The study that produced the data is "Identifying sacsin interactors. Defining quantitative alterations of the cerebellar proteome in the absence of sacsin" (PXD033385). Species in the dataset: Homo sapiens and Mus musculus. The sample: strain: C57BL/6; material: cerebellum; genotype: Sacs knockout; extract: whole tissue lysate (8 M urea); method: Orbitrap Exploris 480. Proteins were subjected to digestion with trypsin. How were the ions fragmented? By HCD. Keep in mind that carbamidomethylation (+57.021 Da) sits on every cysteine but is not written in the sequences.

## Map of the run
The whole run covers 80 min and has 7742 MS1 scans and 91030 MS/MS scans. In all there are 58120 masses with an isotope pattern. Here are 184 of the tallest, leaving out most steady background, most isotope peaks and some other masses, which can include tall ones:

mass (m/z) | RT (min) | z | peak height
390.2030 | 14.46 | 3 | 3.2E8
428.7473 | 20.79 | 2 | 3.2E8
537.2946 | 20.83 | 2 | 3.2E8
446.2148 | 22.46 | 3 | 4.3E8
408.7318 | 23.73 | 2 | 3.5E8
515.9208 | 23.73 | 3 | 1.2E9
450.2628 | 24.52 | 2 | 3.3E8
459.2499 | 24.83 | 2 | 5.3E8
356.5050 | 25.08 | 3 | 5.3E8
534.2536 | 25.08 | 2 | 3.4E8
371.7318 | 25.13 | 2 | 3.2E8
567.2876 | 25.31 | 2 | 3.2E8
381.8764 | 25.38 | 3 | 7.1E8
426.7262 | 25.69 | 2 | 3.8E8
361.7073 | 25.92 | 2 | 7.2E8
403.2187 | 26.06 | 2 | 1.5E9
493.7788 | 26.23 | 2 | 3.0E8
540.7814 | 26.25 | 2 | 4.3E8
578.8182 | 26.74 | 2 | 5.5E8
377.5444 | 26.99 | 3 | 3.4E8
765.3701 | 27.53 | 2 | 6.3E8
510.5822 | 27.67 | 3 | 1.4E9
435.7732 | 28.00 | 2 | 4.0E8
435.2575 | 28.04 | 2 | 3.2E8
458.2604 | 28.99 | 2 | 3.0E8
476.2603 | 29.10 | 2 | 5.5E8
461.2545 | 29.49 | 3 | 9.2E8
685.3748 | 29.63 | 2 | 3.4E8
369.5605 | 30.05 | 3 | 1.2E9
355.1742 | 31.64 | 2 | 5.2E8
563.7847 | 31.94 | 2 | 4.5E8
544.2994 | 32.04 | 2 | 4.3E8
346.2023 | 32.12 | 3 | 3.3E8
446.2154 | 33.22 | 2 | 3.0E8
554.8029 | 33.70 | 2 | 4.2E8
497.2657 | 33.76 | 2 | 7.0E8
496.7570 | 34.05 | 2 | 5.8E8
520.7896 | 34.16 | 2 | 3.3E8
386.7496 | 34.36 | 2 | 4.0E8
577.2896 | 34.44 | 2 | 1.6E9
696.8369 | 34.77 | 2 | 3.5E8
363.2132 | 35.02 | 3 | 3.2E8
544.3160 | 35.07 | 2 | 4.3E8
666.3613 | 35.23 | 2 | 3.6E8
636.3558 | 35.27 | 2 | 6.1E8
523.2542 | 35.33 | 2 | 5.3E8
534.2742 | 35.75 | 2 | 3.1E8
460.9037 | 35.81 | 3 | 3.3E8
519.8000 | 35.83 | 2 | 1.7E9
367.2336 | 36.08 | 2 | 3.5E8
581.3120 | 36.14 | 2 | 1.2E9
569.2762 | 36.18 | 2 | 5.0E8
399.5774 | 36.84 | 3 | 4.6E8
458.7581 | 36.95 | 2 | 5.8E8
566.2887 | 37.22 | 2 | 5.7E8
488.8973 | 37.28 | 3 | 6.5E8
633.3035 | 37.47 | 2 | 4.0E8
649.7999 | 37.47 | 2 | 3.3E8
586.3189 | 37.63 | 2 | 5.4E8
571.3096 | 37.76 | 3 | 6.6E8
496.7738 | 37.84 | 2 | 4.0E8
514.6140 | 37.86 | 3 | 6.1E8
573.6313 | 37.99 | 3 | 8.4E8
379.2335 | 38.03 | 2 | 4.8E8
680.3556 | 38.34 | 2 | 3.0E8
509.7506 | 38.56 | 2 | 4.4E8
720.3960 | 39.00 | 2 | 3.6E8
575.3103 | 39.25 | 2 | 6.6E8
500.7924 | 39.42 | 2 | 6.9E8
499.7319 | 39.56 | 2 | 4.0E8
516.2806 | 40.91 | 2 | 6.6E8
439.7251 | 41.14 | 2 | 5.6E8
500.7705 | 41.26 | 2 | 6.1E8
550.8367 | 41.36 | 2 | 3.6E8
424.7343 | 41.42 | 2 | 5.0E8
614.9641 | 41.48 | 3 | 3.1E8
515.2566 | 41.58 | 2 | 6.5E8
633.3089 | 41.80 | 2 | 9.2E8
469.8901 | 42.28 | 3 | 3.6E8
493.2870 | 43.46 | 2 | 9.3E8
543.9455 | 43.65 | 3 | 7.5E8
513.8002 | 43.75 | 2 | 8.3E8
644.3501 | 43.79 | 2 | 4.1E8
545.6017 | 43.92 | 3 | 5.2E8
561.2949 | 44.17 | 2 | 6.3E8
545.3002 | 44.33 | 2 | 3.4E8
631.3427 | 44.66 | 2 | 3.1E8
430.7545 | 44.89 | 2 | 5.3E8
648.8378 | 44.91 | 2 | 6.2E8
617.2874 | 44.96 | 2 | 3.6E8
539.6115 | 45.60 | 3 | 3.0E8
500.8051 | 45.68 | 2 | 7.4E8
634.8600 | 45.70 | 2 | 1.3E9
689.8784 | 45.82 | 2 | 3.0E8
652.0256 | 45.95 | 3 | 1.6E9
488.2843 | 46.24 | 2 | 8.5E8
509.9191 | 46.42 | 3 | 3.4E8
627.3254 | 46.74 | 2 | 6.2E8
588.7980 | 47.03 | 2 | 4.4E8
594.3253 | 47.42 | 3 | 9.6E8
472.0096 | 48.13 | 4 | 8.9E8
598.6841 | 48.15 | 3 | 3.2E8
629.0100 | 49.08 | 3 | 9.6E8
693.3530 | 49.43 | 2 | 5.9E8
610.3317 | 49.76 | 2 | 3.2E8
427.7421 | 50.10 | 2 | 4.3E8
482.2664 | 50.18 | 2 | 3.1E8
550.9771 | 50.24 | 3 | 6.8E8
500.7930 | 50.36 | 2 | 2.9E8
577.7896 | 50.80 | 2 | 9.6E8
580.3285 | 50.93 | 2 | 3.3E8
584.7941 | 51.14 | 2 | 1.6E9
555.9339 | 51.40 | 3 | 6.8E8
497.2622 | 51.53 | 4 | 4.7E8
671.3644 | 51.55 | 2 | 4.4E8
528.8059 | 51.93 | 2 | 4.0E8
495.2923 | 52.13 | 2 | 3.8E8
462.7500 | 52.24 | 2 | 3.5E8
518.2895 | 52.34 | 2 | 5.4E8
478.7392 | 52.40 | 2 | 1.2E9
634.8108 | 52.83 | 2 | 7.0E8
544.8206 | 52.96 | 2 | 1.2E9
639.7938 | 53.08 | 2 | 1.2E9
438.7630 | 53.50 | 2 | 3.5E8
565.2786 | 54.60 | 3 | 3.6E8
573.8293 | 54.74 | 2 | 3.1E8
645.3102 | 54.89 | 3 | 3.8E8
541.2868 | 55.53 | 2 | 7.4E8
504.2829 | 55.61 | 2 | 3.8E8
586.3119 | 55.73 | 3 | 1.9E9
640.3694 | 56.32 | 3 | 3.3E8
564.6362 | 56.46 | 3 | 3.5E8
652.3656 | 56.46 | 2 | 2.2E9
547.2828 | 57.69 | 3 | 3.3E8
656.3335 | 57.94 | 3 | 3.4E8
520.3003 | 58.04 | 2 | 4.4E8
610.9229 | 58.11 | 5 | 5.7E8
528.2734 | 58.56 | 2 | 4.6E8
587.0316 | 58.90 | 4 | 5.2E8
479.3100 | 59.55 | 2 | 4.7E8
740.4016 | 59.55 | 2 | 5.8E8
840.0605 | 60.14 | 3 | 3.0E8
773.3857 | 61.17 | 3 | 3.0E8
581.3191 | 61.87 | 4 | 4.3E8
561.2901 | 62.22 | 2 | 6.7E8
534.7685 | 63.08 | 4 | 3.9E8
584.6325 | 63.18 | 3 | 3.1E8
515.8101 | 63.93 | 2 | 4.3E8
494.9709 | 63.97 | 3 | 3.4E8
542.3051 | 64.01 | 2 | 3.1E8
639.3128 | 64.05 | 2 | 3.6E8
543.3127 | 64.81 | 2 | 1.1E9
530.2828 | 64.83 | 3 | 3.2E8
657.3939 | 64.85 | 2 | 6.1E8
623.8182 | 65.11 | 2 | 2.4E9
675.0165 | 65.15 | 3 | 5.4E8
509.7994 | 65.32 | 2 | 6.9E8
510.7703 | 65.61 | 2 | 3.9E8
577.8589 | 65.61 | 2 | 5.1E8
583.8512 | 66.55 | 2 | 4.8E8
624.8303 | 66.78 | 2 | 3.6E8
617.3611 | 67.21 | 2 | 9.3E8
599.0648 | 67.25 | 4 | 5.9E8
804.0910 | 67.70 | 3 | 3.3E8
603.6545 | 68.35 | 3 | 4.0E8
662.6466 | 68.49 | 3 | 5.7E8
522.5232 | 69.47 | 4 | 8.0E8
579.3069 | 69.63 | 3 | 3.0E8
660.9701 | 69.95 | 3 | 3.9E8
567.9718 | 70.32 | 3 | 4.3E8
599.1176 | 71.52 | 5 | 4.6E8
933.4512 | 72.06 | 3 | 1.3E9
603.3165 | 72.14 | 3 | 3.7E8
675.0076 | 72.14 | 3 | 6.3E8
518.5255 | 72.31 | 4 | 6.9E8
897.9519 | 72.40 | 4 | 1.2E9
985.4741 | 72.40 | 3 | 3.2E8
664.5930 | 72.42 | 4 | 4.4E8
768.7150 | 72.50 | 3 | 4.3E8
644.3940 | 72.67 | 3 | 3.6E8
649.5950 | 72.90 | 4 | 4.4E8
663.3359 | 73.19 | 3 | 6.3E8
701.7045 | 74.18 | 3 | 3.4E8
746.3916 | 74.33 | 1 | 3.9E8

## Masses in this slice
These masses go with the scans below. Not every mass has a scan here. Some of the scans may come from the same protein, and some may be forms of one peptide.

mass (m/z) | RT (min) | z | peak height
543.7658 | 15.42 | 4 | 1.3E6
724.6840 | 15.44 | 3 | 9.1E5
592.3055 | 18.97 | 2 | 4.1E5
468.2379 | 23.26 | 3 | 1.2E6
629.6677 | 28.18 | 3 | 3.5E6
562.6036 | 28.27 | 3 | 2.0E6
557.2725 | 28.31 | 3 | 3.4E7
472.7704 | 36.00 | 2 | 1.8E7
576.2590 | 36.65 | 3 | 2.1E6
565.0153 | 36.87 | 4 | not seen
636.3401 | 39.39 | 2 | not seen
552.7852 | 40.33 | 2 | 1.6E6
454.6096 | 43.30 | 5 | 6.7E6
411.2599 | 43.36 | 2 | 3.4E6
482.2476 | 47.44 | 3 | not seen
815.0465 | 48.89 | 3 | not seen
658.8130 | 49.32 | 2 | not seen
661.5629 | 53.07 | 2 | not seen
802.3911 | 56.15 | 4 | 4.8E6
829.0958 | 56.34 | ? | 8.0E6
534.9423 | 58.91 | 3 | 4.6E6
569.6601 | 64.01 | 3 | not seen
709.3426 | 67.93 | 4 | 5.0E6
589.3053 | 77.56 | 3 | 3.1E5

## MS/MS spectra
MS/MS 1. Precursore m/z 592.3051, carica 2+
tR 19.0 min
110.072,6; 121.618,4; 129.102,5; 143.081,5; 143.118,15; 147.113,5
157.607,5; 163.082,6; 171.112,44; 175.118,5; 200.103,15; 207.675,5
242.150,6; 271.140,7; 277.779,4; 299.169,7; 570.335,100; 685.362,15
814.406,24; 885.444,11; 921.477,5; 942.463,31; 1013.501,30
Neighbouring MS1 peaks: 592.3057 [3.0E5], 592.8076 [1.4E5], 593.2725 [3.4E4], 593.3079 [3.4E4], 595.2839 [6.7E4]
Peak assignments:
- y1, 175.118
- y6, 570.335
- y7, 685.362
- y8, 814.406
- y9, 885.444
- y10, 942.463
- y11, 1013.501
- b2, 171.112
- b3, 242.150
- b4, 299.169
- a2, 143.118
- internal AA, 143.081
- internal AAG, 200.103
- internal AAGA, 271.140
Plausible peptides: {"VAAGAEDPGVAAR": "secure, 99%"}

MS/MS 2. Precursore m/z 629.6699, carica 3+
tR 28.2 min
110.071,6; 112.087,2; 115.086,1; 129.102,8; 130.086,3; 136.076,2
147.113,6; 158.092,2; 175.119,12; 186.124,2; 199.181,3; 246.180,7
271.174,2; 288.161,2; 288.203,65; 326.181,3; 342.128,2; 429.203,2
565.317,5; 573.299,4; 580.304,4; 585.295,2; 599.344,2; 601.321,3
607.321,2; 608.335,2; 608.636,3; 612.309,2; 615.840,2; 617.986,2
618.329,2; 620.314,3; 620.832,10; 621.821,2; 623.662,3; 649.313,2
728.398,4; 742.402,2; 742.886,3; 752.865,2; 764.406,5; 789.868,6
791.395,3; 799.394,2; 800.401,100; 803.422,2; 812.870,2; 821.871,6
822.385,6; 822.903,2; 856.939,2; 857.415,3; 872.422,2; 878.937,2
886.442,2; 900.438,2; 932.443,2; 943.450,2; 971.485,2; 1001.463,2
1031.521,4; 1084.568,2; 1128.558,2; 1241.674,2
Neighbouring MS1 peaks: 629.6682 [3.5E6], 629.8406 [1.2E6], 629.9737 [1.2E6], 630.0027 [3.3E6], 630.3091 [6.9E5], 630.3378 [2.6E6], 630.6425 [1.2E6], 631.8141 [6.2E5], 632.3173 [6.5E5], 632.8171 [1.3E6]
Peak assignments:
- y1, 175.119
- y2, 288.203
- y6, 742.402
- y10 2+, 580.304
- y13 2+, 752.865
- b5, 599.344
- b6, 728.398
- b10 2+, 573.299
- b13 2+, 742.886
- b14 2+, 800.401
- b15 2+, 856.939
- y1-NH3, 158.092
- y2-NH3, 271.174
- y15-NH3 2+, 878.937
- b9-H2O, 971.485
- b10-NH3, 1128.558
- b11-H2O 2+, 620.832
- b14-H2O 2+, 791.395
- a2, 199.181
- p-H2O 3+, 623.662
- internal PED, 342.128
- R-NH3 immonium, 112.087
Plausible peptides: {"LLRSEESSSRLPEDIR": "probable, 90%"}

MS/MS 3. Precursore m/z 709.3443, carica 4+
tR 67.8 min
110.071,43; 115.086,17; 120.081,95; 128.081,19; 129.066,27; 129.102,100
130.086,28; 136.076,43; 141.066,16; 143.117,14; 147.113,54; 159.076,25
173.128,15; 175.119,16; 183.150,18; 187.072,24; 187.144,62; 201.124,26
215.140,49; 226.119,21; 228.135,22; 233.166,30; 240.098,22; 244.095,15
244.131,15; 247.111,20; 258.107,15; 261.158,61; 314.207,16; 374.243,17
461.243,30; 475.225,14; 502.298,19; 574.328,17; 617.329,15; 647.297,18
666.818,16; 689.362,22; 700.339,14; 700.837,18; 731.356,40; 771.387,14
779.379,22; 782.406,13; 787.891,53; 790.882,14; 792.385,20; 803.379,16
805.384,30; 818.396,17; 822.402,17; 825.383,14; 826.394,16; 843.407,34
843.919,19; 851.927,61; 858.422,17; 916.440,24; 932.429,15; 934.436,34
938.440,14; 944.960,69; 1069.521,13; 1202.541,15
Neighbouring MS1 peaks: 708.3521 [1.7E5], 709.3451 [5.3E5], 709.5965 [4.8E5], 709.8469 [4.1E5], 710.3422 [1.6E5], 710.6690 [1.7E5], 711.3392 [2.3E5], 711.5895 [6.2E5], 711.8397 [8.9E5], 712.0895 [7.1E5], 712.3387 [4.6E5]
Peak assignments:
- y1, 147.113
- y2, 261.158
- y3, 374.243
- y4, 502.298
- y5, 617.329
- y7, 805.384
- y8, 934.436
- y12 2+, 731.356
- y13 2+, 787.891
- y14 2+, 851.927
- y15 2+, 916.440
- y16 2+, 944.960
- b2, 215.140
- b3, 314.207
- b4, 461.243
- b5, 574.328
- b6, 689.362
- b7, 818.396
- y1-H2O, 129.102
- y1-NH3, 130.086
- y2-NH3, 244.131
- y13-NH3 2+, 779.379
- y14-NH3 2+, 843.407
- a2, 187.144
- internal GE-CO, 159.076
- internal GE, 187.072
- internal IN, 228.135
- internal EQ-H2O, 240.098
- internal DQ, 244.095
- internal VM[+15.9949], 247.111
- internal EQ, 258.107
- internal VM[+15.9949]LD, 475.225
Plausible peptides: {"TLVM[+15.9949]LDEQGEQLERIEEGMDQINK": "secure, 99%"}

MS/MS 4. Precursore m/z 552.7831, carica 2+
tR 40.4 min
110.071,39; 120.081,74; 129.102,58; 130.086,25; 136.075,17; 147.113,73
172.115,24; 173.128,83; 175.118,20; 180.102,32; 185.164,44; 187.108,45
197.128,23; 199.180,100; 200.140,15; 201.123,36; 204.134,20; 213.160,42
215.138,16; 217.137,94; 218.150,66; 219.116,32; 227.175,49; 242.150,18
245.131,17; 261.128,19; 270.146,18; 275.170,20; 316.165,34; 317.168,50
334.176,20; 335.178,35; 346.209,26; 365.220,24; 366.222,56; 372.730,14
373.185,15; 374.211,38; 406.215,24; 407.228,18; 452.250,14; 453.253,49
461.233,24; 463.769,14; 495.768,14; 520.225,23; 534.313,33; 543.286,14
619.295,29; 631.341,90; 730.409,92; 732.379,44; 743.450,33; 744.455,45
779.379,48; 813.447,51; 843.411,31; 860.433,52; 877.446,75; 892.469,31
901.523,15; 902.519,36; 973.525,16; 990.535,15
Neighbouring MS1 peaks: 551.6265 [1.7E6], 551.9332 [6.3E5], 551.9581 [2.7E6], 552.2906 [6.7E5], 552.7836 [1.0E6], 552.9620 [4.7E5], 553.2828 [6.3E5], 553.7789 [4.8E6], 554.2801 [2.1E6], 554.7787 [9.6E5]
Peak assignments:
- y1, 147.113
- y4, 520.225
- y5, 619.295
- y6, 732.379
- y7, 860.433
- y8, 973.525
- b2, 245.131
- b3, 373.185
- b7, 843.411
- y1-H2O, 129.102
- y1-NH3, 130.086
- a2, 217.137
Plausible peptides: {"MLQLVEES[+27.9949]K": "probable, 85%", "something else": "outside chance, 15%"}

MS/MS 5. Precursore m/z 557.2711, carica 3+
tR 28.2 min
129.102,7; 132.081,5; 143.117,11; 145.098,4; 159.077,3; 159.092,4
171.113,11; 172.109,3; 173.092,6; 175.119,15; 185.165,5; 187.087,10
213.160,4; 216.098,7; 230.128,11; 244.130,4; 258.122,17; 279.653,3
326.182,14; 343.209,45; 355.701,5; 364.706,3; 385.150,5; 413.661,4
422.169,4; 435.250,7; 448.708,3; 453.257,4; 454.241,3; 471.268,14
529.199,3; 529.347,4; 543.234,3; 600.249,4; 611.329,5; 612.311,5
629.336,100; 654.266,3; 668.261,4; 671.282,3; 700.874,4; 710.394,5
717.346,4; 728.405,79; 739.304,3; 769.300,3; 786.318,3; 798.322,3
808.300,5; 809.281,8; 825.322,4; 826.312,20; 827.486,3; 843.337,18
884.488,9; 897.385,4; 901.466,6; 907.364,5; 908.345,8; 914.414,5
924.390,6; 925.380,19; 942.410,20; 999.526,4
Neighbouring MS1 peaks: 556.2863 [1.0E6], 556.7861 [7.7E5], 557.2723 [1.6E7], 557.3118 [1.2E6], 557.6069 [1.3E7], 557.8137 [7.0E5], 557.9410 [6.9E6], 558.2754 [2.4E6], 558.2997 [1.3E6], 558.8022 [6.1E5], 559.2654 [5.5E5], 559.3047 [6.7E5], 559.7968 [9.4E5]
Peak assignments:
- y1, 175.119
- y3, 343.209
- y3 2+, 172.109
- y4, 471.268
- y5 2+, 279.653
- y6, 629.336
- y7, 728.405
- y7 2+, 364.706
- y8, 827.486
- y9, 884.488
- y10, 999.526
- b2, 258.122
- b5, 543.234
- b6, 671.282
- b7, 786.318
- b8, 843.337
- b9, 942.410
- y3-NH3, 326.182
- y4-H2O, 453.257
- y4-NH3, 454.241
- y6-H2O, 611.329
- y6-NH3, 612.311
- y7-H2O, 710.394
- y7-H2O 2+, 355.701
- b6-NH3, 654.266
- b7-NH3, 769.300
- b8-H2O, 825.322
- b8-NH3, 826.312
- b9-H2O, 924.390
- b9-NH3, 925.380
- a2, 230.128
- a9, 914.414
- internal VA-CO, 143.117
- internal AS, 159.077
- internal VA, 171.113
- internal SQ, 216.098
- W immonium, 159.092
Plausible peptides: {"AWGNNQDGVVASQPAR": "secure, 99%"}

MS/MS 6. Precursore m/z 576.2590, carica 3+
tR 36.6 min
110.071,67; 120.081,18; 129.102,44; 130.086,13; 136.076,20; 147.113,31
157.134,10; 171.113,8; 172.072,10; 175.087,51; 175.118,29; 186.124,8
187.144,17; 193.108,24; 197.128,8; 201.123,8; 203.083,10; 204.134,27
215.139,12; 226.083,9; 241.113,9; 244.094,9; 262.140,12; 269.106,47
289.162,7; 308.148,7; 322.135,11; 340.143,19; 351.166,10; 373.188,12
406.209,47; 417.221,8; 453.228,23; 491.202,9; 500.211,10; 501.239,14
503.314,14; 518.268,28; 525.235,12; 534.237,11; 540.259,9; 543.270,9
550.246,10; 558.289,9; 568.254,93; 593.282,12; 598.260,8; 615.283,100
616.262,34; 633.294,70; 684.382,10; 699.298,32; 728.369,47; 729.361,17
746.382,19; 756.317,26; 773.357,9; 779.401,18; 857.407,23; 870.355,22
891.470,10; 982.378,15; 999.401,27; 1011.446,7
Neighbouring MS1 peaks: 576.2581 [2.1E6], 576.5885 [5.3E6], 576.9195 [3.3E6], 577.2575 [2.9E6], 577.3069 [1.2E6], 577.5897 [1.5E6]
Peak assignments:
- y1, 175.118
- y2, 289.162
- y3, 417.221
- y4, 518.268
- y5, 615.283
- y5 2+, 308.148
- y6, 728.369
- y7, 857.407
- b2, 269.106
- b3, 340.143
- b4, 453.228
- b5, 568.254
- b6, 699.298
- b7, 756.317
- b8, 870.355
- b9, 999.401
- y4-NH3, 501.239
- y5-NH3, 598.260
- y9-NH3, 1011.446
- b3-H2O, 322.135
- b5-H2O, 550.246
- b9-NH3, 982.378
- b9-H2O 2+, 491.202
- a2, 241.113
- a5, 540.259
- internal GN, 172.072
- internal MA, 203.083
- internal NE-H2O, 226.083
- internal NE, 244.094
- H immonium, 110.071
Plausible peptides: {"HMALDMGNEID[-18.0106]TQNR": "probable, 85%", "something else": "outside chance, 15%"}

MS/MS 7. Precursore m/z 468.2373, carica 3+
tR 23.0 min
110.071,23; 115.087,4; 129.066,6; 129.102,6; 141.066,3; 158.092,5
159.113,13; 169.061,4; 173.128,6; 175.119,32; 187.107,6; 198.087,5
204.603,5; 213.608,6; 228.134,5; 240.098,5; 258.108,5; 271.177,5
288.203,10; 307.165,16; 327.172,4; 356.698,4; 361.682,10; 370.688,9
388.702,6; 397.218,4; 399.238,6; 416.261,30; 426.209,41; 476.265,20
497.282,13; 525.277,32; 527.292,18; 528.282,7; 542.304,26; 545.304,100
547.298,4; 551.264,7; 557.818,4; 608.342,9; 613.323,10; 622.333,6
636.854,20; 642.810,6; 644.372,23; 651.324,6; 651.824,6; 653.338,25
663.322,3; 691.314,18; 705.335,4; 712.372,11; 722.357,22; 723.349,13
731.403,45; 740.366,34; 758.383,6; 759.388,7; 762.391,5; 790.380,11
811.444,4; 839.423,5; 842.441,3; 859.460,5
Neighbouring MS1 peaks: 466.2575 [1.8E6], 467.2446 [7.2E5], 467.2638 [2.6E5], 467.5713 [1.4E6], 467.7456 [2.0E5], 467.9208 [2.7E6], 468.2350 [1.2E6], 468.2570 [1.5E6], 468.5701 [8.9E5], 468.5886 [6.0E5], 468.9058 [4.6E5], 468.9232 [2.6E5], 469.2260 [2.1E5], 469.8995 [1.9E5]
Peak assignments:
- y1, 175.119
- y2, 288.203
- y4, 476.265
- y5, 613.323
- y5 2+, 307.165
- y6 2+, 356.698
- b6, 691.314
- b7, 790.380
- y1-NH3, 158.092
- y2-NH3, 271.177
- a6, 663.322
- a7, 762.391
- H immonium, 110.071
Plausible peptides: {"NRYAGEVHGMIR": "probable, 90%"}
Likely also present: EGTRVQSVEQIR, 3+, precursor 467.92. Ions: y3 416.261, y4 545.304, y5 644.372, y6 731.403, b7 758.383, y7 859.460

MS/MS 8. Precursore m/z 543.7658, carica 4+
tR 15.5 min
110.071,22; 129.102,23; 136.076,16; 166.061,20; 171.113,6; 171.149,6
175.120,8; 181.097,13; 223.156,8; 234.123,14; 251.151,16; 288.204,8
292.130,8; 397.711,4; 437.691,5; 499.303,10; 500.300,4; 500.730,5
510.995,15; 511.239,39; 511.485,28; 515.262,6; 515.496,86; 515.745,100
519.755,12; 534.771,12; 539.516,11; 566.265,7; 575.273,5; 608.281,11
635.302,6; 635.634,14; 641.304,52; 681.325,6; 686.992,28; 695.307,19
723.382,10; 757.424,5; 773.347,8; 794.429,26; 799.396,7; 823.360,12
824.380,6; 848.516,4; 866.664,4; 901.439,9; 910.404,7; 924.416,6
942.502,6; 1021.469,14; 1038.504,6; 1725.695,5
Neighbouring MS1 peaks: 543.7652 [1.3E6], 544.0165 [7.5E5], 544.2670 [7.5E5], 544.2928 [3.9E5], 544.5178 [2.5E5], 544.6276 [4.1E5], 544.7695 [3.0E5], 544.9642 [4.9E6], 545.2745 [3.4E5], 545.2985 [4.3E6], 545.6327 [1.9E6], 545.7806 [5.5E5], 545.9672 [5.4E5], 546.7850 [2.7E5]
Peak assignments:
- y1, 175.120
- y4, 566.265
- y5, 695.307
- y6, 823.360
- y7, 924.416
- y8, 1021.469
- y8 2+, 511.239
- y15 3+, 608.281
- y16 3+, 641.304
- y17 3+, 686.992
- y17 4+, 515.496
- b2, 251.151
- a2, 223.156
- p-NH3 4+, 539.516
- H immonium, 110.071
- Y immonium, 136.076
- y17 4+ isotope, 515.745
Plausible peptides: {"IHVDRGSEEKPTQENNYR": "secure, 99%"}

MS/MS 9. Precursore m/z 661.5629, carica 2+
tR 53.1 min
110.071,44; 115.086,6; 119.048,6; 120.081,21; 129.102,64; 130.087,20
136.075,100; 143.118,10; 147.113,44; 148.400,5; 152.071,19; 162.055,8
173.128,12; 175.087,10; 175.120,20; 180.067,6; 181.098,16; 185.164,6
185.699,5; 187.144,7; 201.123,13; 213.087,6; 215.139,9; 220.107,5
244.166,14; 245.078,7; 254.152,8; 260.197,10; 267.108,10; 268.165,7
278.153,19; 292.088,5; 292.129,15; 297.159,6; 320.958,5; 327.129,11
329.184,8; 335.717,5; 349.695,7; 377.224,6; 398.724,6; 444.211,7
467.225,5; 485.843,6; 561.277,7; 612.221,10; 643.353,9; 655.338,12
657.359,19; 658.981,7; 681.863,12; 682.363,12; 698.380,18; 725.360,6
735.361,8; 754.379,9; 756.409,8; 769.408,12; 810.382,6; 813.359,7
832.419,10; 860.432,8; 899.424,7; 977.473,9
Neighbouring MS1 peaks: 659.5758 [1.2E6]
Peak assignments: none made
Plausible peptides: no confident match

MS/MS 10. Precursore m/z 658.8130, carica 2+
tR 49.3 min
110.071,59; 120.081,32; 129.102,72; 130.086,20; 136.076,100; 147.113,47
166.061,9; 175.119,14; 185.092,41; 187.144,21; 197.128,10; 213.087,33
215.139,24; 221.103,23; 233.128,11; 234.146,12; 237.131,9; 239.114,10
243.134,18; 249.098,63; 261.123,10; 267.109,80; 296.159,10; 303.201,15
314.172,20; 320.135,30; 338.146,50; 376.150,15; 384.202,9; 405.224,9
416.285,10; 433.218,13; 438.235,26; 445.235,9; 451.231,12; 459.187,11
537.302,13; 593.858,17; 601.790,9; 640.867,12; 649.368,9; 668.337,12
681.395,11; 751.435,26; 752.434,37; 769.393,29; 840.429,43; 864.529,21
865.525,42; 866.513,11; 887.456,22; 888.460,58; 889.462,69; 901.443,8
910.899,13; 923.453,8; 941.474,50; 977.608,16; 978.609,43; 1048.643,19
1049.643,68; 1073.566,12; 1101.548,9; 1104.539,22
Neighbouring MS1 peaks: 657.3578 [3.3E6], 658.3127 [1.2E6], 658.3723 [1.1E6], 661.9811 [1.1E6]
Peak assignments:
- y1, 147.113
- y2, 234.146
- y4, 438.235
- y5, 537.302
- y6, 668.337
- y7, 769.393
- y8, 840.429
- y9, 941.474
- y10, 1104.539
- b2, 213.087
- b3, 376.150
- y1-H2O, 129.102
- y1-NH3, 130.086
- b4-H2O, 459.187
- a2, 185.092
- F immonium, 120.081
- Y immonium, 136.076
Plausible peptides: {"DPYTATMVGFSK": "secure, 99%"}
Likely also present: EHALLAYTLGVK, 2+, precursor 657.87. Ions: b2 267.109, y3 303.201, b3 338.146, y4 416.285, b4 451.231, y7 751.435, y9 977.608, y10 1048.643

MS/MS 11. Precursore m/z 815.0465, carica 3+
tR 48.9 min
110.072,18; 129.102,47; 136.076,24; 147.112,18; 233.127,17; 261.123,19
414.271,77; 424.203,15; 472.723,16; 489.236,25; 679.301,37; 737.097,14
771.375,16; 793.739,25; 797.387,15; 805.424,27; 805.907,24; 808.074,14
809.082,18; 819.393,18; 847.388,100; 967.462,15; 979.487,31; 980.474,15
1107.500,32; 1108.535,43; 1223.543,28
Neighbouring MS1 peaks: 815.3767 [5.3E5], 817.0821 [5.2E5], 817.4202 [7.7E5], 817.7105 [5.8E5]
Peak assignments:
- y1, 147.112
- y4, 414.271
- y9, 979.487
- y10, 1108.535
- y11, 1223.543
- b6, 679.301
- b8, 847.388
- b8 2+, 424.203
- b9 2+, 472.723
- b10, 1107.500
- y1-H2O, 129.102
- a8, 819.393
- internal YP-CO, 233.127
- internal YP, 261.123
- internal PYLD, 489.236
- Y immonium, 136.076
Plausible peptides: {"ARGCAYPAPYLDEYGETDPGLK": "probable, 90%"}

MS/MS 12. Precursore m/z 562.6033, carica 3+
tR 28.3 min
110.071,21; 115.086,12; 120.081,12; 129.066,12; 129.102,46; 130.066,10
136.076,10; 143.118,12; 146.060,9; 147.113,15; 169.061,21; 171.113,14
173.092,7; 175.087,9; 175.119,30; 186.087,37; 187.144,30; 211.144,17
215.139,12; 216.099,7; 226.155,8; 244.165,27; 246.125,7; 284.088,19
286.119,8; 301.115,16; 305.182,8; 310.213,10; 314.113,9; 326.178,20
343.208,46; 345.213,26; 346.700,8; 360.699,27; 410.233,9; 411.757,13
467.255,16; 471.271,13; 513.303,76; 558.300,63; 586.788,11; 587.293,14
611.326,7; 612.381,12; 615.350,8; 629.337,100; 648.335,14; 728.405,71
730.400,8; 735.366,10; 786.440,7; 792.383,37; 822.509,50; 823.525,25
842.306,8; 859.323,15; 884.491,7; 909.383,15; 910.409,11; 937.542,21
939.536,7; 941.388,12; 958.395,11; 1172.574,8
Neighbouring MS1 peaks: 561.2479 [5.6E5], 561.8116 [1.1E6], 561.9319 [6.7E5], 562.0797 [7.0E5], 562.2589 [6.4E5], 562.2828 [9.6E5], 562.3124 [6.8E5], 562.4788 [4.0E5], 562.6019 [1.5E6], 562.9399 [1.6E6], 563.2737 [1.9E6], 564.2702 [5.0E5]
Relative to scan 5, this peptide measures about 16.00 Da heavier. The peaks in common include that scan's y1, y3, y4, y6, y7 and y9. Moved by the same mass: that scan's b8 to 859.323, b9 to 958.395.
Peak assignments:
- y1, 175.119
- y3, 343.208
- y4, 471.271
- y5, 558.300
- y6, 629.337
- y7, 728.405
- y9, 884.491
- b8, 859.323
- b9, 958.395
- y3-NH3, 326.178
- y6-H2O, 611.326
- b8-NH3, 842.306
- a2, 246.125
- internal QDG, 301.115
Plausible peptides: {"AW[+15.9949]GNNQDGVVASQPAR": "favoured, 70%", "something else": "outside chance, 30%"}

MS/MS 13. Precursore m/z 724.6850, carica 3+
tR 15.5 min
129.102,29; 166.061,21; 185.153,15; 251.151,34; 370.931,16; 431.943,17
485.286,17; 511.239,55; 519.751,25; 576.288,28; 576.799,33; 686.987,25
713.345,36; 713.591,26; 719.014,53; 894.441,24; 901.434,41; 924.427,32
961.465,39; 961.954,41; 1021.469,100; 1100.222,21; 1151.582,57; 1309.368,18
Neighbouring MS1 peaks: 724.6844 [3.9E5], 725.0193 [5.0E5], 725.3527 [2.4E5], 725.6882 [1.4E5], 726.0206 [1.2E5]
Same neutral mass as scan 8, in a different charge state and at about the same time. Shared peaks include that scan's b2, y7, y8 and y8 2+.
Peak assignments:
- y7, 924.427
- y8, 1021.469
- y8 2+, 511.239
- y16 2+, 961.465
- b2, 251.151
- b8, 894.441
- b10, 1151.582
- b10 2+, 576.288
- p-NH3 3+, 719.014
Plausible peptides: {"IHVDRGSEEKPTQENNYR": "uncertain, 60%", "something else": "uncertain, 40%"}

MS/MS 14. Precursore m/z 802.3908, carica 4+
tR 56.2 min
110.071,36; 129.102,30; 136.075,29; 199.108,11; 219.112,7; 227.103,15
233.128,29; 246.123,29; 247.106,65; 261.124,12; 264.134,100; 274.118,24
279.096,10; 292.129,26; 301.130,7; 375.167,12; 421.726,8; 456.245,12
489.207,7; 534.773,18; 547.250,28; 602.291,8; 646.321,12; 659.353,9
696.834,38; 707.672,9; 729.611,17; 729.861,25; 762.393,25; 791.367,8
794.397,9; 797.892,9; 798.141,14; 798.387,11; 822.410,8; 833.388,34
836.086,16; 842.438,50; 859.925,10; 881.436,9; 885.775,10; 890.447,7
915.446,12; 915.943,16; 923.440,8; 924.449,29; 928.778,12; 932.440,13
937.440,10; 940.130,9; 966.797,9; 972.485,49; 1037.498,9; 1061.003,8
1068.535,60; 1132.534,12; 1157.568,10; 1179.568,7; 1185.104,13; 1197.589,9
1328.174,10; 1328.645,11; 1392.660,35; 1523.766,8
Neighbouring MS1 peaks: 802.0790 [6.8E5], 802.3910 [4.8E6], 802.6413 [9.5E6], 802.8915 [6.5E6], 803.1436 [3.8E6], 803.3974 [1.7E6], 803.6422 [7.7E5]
Peak assignments:
- y4, 547.250
- y5, 646.321
- y7, 842.438
- y7 2+, 421.726
- y9, 1068.535
- y9 2+, 534.773
- y10, 1197.589
- y13, 1523.766
- y13 2+, 762.393
- y20 2+, 1157.568
- y23 2+, 1328.174
- y23 3+, 885.775
- y24 3+, 940.130
- y25 3+, 972.485
- y25 4+, 729.611
- b2, 292.129
- y10-H2O, 1179.568
- b2-H2O, 274.118
- b14-H2O 2+, 833.388
- b16-H2O 2+, 932.440
- b18-H2O 2+, 1061.003
- a2, 264.134
- p-H2O 4+, 797.892
- p-NH3 4+, 798.141
- internal PT, 199.108
- internal EP, 227.103
- internal YP-CO, 233.128
- internal YP, 261.124
- internal YD, 279.096
- internal HY, 301.130
- internal PYN, 375.167
- internal PTKE, 456.245
- internal PYNN, 489.207
- internal PYNNL, 602.291
- internal PEPVVH, 659.353
- H immonium, 110.071
- Y immonium, 136.075
- y25 4+ isotope, 729.861
- p-NH3 4+ isotope, 798.387
Plausible peptides: {"QYPYNNLYLERGGDPTKEPEPVVHYDI": "probable, 90%"}

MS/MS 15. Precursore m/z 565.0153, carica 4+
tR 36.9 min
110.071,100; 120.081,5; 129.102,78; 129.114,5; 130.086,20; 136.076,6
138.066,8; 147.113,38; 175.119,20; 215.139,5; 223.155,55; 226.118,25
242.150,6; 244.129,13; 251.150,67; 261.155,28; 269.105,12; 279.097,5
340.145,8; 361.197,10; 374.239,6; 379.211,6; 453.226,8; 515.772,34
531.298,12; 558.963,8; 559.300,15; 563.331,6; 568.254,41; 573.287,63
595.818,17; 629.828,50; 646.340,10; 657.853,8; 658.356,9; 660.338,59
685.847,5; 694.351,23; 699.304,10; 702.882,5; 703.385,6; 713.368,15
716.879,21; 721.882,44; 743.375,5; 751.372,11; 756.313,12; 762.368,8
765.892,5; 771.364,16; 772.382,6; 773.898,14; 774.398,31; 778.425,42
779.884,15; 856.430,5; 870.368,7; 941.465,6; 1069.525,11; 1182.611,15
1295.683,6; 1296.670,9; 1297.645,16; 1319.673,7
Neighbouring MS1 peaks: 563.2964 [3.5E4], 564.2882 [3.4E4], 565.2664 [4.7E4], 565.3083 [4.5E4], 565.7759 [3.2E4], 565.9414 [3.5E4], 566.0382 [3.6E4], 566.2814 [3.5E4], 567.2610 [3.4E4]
Against scan 6, the neutral mass is about 530.28 Da heavier. Recurring here: scan 6's b2, b3, b4, b5, b6, b7, b8 and y1. Shifted by that mass, divided by the ion's charge: scan 6's y5 2+ to 573.287 (y9 2+ here).
Peak assignments:
- y1, 175.119
- y4, 531.298
- y8 2+, 515.772
- y9 2+, 573.287
- y10 2+, 629.828
- y11 2+, 694.351
- y12 2+, 751.372
- y13 2+, 779.884
- b2, 269.105
- b3, 340.145
- b4, 453.226
- b5, 568.254
- b6, 699.304
- b7, 756.313
- b8, 870.368
- y11-NH3 2+, 685.847
- y13-NH3 2+, 771.364
- H immonium, 110.071
- R immonium, 129.114
Plausible peptides: {"HMALDMGNEIDTQNRQIDR": "secure, 99%"}

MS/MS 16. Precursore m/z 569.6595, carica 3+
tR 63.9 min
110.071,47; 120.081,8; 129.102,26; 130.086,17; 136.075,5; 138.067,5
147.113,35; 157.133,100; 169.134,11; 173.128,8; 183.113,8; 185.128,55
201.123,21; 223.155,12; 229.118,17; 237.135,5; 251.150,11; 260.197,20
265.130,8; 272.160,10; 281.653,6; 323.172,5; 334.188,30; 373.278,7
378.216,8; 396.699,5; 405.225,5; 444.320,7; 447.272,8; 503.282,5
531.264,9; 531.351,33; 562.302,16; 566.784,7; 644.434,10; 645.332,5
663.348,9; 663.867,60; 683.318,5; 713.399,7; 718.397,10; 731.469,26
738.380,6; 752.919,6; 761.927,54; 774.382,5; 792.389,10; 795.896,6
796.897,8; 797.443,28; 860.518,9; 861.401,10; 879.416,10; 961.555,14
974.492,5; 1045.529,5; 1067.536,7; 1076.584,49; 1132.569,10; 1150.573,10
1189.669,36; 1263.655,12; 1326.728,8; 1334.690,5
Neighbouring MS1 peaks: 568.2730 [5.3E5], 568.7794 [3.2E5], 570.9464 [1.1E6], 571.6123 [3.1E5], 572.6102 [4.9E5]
Peak assignments:
- y1, 147.113
- y2, 260.197
- y3, 373.278
- y4, 444.320
- y5, 531.351
- y6, 644.434
- y7, 731.469
- y9, 961.555
- y10, 1076.584
- y11, 1189.669
- y12, 1326.728
- y12 2+, 663.867
- y13 2+, 713.399
- y14 2+, 761.927
- y15 2+, 797.443
- b2, 185.128
- b12, 1263.655
- b13, 1334.690
- y1-H2O, 129.102
- y1-NH3, 130.086
- y14-H2O 2+, 752.919
- b10-H2O, 1045.529
- a2, 157.133
- internal SI-CO, 173.128
- internal SI-H2O, 183.113
- internal SI, 201.123
- internal HI-CO, 223.155
- internal ID, 229.118
- internal VH, 237.135
- internal HI, 251.150
- internal ISA, 272.160
- internal PVH, 334.188
- internal APVH, 405.225
- internal PVHI, 447.272
- internal PVHID, 562.302
- internal PVHIDT, 663.348
- H immonium, 110.071
Plausible peptides: {"IAPVHIDTESISALIK": "secure, 99%"}

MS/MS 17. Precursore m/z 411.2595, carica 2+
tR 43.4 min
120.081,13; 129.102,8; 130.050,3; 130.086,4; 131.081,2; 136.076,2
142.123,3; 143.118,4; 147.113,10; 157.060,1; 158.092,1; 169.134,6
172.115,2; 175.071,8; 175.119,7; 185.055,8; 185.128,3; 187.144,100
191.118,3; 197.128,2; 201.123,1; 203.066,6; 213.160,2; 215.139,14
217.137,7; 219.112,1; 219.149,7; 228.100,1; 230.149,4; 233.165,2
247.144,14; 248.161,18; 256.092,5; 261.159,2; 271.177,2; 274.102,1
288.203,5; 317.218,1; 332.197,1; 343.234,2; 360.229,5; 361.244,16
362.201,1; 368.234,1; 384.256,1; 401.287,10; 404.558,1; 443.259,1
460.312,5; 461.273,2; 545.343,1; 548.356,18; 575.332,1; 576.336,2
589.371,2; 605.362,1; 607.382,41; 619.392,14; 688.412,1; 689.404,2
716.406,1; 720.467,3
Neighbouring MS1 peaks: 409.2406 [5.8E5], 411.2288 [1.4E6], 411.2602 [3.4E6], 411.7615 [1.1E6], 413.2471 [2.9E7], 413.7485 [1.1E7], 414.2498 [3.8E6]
Peak assignments:
- y1, 147.113
- y2, 248.161
- y3, 361.244
- y4, 460.312
- y5, 607.382
- y6, 720.467
- b2, 215.139
- b4, 461.273
- y1-H2O, 129.102
- y1-NH3, 130.086
- y2-H2O, 230.149
- y3-H2O, 343.234
- y5-H2O, 589.371
- b2-H2O, 197.128
- a2, 187.144
- internal VL, 213.160
- internal FV-CO, 219.149
- internal IF-CO, 233.165
- internal FV, 247.144
- internal IF, 261.159
- internal IFV, 360.229
- F immonium, 120.081
Plausible peptides: {"TIFVLTK": "probable, 95%"}

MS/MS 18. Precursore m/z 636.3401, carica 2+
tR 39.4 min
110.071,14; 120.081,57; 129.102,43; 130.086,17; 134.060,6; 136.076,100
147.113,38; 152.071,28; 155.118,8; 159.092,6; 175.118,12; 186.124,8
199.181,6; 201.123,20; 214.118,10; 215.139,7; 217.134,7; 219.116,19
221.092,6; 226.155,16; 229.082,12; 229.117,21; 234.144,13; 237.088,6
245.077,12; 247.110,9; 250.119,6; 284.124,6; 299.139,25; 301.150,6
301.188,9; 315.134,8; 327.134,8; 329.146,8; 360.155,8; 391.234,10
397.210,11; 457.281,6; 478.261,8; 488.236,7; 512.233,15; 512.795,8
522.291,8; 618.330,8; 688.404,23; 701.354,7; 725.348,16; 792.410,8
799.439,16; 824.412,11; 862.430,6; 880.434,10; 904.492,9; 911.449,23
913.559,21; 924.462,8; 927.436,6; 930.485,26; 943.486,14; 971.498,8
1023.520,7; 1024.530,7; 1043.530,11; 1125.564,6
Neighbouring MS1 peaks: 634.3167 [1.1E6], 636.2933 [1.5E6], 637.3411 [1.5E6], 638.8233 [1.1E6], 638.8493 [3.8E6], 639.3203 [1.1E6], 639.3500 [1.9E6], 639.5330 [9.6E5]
Peak assignments:
- y1, 147.113
- y3, 301.188
- y7, 799.439
- y8, 930.485
- y9 2+, 522.291
- b2, 229.117
- b8, 971.498
- b10, 1125.564
- y1-H2O, 129.102
- y1-NH3, 130.086
- y2-H2O, 186.124
- a2, 201.123
Plausible peptides: {"DLLMNDRLPGK": "secure, 99%"}

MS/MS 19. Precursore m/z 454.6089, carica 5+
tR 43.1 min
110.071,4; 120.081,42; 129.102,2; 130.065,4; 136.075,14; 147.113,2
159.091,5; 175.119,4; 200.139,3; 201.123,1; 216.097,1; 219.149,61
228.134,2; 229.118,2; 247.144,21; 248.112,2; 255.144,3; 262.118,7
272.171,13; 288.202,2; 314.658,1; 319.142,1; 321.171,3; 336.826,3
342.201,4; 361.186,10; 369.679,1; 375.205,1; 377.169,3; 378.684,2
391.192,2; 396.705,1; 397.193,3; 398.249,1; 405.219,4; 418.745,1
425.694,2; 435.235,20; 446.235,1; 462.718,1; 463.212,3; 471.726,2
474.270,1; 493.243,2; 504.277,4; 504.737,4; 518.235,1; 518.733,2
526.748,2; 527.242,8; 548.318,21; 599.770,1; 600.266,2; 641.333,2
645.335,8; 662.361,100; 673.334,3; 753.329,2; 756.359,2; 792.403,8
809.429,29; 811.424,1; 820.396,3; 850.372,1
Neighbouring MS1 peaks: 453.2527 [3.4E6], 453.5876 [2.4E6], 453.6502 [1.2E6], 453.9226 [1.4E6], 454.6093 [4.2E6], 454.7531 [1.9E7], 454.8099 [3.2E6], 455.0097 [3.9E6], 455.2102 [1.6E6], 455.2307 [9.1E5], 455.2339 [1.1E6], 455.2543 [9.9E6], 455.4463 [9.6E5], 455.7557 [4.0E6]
Peak assignments:
- y1, 175.119
- y2, 288.202
- y4, 504.277
- y5, 641.333
- y5 2+, 321.171
- y6, 756.359
- y6 2+, 378.684
- y7 2+, 471.726
- b2, 216.097
- b6, 753.329
- b6 2+, 377.169
- b7, 850.372
- b7 2+, 425.694
- b8 2+, 518.733
- b9 2+, 600.266
- y6-H2O 2+, 369.679
- y7-H2O 2+, 462.718
- y7-NH3 2+, 463.212
- y8-H2O 2+, 526.748
- y8-NH3 2+, 527.242
- H immonium, 110.071
- Y immonium, 136.075
- W immonium, 159.091
Plausible peptides: {"SQHERDPWYQWDHSELR": "secure, 99%"}
Likely also present: VFNLYPR, 2+, precursor 454.75. Ions: b2 247.144, y2 272.171, b3 361.186, y3 435.235, b4 474.270, y4 548.318, y5 662.361, y6 809.429

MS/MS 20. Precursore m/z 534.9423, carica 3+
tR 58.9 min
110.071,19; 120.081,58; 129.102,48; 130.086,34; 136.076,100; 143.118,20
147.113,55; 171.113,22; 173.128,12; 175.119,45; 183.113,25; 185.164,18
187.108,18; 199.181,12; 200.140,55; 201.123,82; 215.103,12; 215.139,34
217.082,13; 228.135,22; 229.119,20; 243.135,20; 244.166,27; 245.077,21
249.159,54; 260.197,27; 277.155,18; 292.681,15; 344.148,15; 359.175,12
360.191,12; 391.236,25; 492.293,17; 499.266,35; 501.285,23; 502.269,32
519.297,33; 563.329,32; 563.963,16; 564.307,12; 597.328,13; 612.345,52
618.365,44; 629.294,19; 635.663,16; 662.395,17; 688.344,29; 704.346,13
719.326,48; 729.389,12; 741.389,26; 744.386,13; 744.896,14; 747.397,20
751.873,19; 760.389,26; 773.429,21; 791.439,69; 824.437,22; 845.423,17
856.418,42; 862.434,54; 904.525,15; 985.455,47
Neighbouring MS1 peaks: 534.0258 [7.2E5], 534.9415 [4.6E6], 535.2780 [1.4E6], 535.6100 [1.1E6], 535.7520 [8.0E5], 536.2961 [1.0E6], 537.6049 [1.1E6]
Peak assignments:
- y1, 147.113
- y2, 260.197
- y3, 391.236
- y4, 519.297
- y5, 618.365
- y6, 747.397
- y7, 862.434
- y11 2+, 688.344
- y12 2+, 744.896
- b2, 228.135
- b4, 499.266
- b5, 612.345
- b6, 741.389
- b7, 856.418
- b8, 985.455
- y1-H2O, 129.102
- y1-NH3, 130.086
- y4-H2O, 501.285
- y4-NH3, 502.269
- y6-H2O, 729.389
- a2, 200.140
- internal DEV, 344.148
- internal VQM, 359.175
Plausible peptides: {"NIRDLEDEVQMLK": "secure, 99%"}

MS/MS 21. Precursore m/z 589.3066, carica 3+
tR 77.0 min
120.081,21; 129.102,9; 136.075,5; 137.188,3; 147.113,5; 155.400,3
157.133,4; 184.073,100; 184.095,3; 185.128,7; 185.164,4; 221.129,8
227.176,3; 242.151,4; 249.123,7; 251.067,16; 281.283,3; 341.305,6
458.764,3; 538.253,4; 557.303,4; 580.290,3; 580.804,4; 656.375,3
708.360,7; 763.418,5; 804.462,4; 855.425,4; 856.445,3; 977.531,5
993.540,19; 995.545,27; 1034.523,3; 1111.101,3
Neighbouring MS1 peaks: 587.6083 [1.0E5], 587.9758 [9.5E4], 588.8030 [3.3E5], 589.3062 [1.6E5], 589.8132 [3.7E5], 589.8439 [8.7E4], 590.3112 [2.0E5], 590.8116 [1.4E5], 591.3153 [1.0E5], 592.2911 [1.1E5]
Peak assignments: none made
Plausible peptides: unknown

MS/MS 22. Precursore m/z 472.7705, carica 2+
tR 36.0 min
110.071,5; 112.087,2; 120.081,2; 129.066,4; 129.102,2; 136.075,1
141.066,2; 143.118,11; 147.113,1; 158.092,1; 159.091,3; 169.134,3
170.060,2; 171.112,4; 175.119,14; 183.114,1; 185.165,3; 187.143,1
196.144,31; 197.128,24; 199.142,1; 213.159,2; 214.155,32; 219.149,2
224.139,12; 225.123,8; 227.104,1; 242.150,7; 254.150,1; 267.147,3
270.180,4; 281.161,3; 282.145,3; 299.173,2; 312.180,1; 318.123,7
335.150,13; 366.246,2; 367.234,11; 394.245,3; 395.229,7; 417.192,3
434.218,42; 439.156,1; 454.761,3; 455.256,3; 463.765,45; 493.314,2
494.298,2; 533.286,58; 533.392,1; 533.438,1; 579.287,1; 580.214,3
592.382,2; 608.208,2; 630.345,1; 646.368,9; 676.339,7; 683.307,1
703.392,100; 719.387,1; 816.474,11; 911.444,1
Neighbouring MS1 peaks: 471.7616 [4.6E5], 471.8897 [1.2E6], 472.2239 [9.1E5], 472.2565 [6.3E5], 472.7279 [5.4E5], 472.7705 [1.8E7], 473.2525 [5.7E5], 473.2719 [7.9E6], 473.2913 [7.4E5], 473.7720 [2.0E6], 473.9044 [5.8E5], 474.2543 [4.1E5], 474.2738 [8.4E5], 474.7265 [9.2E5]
Peak assignments:
- y1, 175.119
- y2, 335.150
- y3, 434.218
- y4, 533.286
- y4 2+, 267.147
- y5, 646.368
- y6, 703.392
- y7, 816.474
- b2, 242.150
- b3, 299.173
- y1-NH3, 158.092
- y2-NH3, 318.123
- y3-NH3, 417.192
- b2-H2O, 224.139
- b2-NH3, 225.123
- b3-H2O, 281.161
- b3-NH3, 282.145
- b4-H2O, 394.245
- b4-NH3, 395.229
- b5-H2O, 493.314
- b5-NH3, 494.298
- b6-H2O, 592.382
- a2, 214.155
- p-H2O 2+, 463.765
- internal LG-CO, 143.118
- internal LG, 171.112
- internal LV-CO, 185.165
- internal LV, 213.159
- internal GLV, 270.180
- R-NH3 immonium, 112.087
Plausible peptides: {"QLGLVVCR": "secure, 99%"}

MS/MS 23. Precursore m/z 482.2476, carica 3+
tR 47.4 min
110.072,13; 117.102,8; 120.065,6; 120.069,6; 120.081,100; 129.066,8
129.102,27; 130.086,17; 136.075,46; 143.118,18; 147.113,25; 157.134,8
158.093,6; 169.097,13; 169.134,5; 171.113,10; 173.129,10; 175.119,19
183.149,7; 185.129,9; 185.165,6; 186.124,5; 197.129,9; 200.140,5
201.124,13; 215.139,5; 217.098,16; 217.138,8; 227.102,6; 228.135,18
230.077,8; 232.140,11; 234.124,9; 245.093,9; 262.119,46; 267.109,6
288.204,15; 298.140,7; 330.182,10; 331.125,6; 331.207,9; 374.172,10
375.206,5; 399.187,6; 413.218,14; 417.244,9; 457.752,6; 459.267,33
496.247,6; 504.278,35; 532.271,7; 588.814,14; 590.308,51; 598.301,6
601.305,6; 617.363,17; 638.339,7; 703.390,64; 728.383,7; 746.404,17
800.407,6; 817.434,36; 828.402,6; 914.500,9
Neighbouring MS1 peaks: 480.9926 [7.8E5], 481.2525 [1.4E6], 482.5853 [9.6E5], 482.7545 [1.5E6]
Peak assignments:
- y1, 175.119
- y2, 288.204
- y3, 417.244
- y4, 504.278
- y5, 617.363
- y6, 746.404
- y7, 817.434
- y8, 914.500
- y8 2+, 457.752
- b2, 230.077
- b3, 331.125
- y1-NH3, 158.093
- y7-NH3, 800.407
- internal PAE, 298.140
- internal TPAE, 399.187
Plausible peptides: {"NDTVTPAELSELR": "secure, 99%"}
Likely also present: FNLMQVGR, 2+, precursor 482.75. Ions: y2 232.140, b2 262.119, y3 331.207, y4 459.267, y5 590.308, y6 703.390

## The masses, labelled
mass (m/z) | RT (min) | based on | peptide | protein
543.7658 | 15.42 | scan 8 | IHVDRGSEEKPTQENNYR | Slc20a2
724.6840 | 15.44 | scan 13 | IHVDRGSEEKPTQENNYR (uncertain) | Slc20a2, if the peptide is right
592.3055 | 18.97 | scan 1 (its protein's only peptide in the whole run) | VAAGAEDPGVAAR | Fcsk (rests on one peptide)
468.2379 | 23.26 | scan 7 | NRYAGEVHGMIR | Pi4ka
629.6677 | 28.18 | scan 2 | LLRSEESSSRLPEDIR | Ckap4
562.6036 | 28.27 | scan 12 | AW[+15.9949]GNNQDGVVASQPAR (uncertain) | Snap25, if the peptide is right
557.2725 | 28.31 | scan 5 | AWGNNQDGVVASQPAR | Snap25
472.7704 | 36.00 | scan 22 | QLGLVVCR | Lsm7
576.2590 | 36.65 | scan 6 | HMALDMGNEID[-18.0106]TQNR | Snap25
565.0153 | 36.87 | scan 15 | HMALDMGNEIDTQNRQIDR | Snap25
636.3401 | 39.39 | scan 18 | DLLMNDRLPGK | Pds5b
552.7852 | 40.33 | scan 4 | MLQLVEES[+27.9949]K | Snap25
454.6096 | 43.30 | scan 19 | SQHERDPWYQWDHSELR | Ndufb8
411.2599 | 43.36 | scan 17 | TIFVLTK | Opa1 (or a close relative)
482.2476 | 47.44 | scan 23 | NDTVTPAELSELR | Pi4ka
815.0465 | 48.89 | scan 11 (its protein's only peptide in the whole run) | ARGCAYPAPYLDEYGETDPGLK | Ubr1 (rests on one peptide)
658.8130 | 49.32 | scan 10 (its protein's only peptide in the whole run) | DPYTATMVGFSK | Tbc1d15 (rests on one peptide)
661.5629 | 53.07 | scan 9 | unassigned | -
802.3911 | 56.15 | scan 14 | QYPYNNLYLERGGDPTKEPEPVVHYDI | Ndufb8
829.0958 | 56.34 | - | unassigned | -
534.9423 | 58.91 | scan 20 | NIRDLEDEVQMLK | Erc2
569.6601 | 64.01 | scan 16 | IAPVHIDTESISALIK | Pds5b
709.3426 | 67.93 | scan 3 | TLVM[+15.9949]LDEQGEQLERIEEGMDQINK | Snap25
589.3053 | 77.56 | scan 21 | unassigned | -

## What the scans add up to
- Scans 3, 4, 5, 6 and 15: 5 peptides of Synaptosomal-associated protein 25 (Snap25, P60879). These scans cover residues 32-40, 46-69, 104-119 and 162-180 of its 206 residues. Scan 12 may belong here too.
- Scans 7 and 23: 2 peptides of Phosphatidylinositol 4-kinase alpha (Pi4ka, E9Q3L2). These scans cover residues 856-868 and 1150-1161 of its 2105 residues.
- Scans 14 and 19: 2 peptides of NADH dehydrogenase [ubiquinone] 1 beta subcomplex subunit 8, mitochondrial (Ndufb8, Q9D6J5). These scans cover residues 82-98 and 160-186 of its 186 residues.
- Scans 16 and 18: 2 peptides of Sister chromatid cohesion protein PDS5 homolog B (Pds5b, Q4VA53). These scans cover residues 608-623 and 796-806 of its 1446 residues.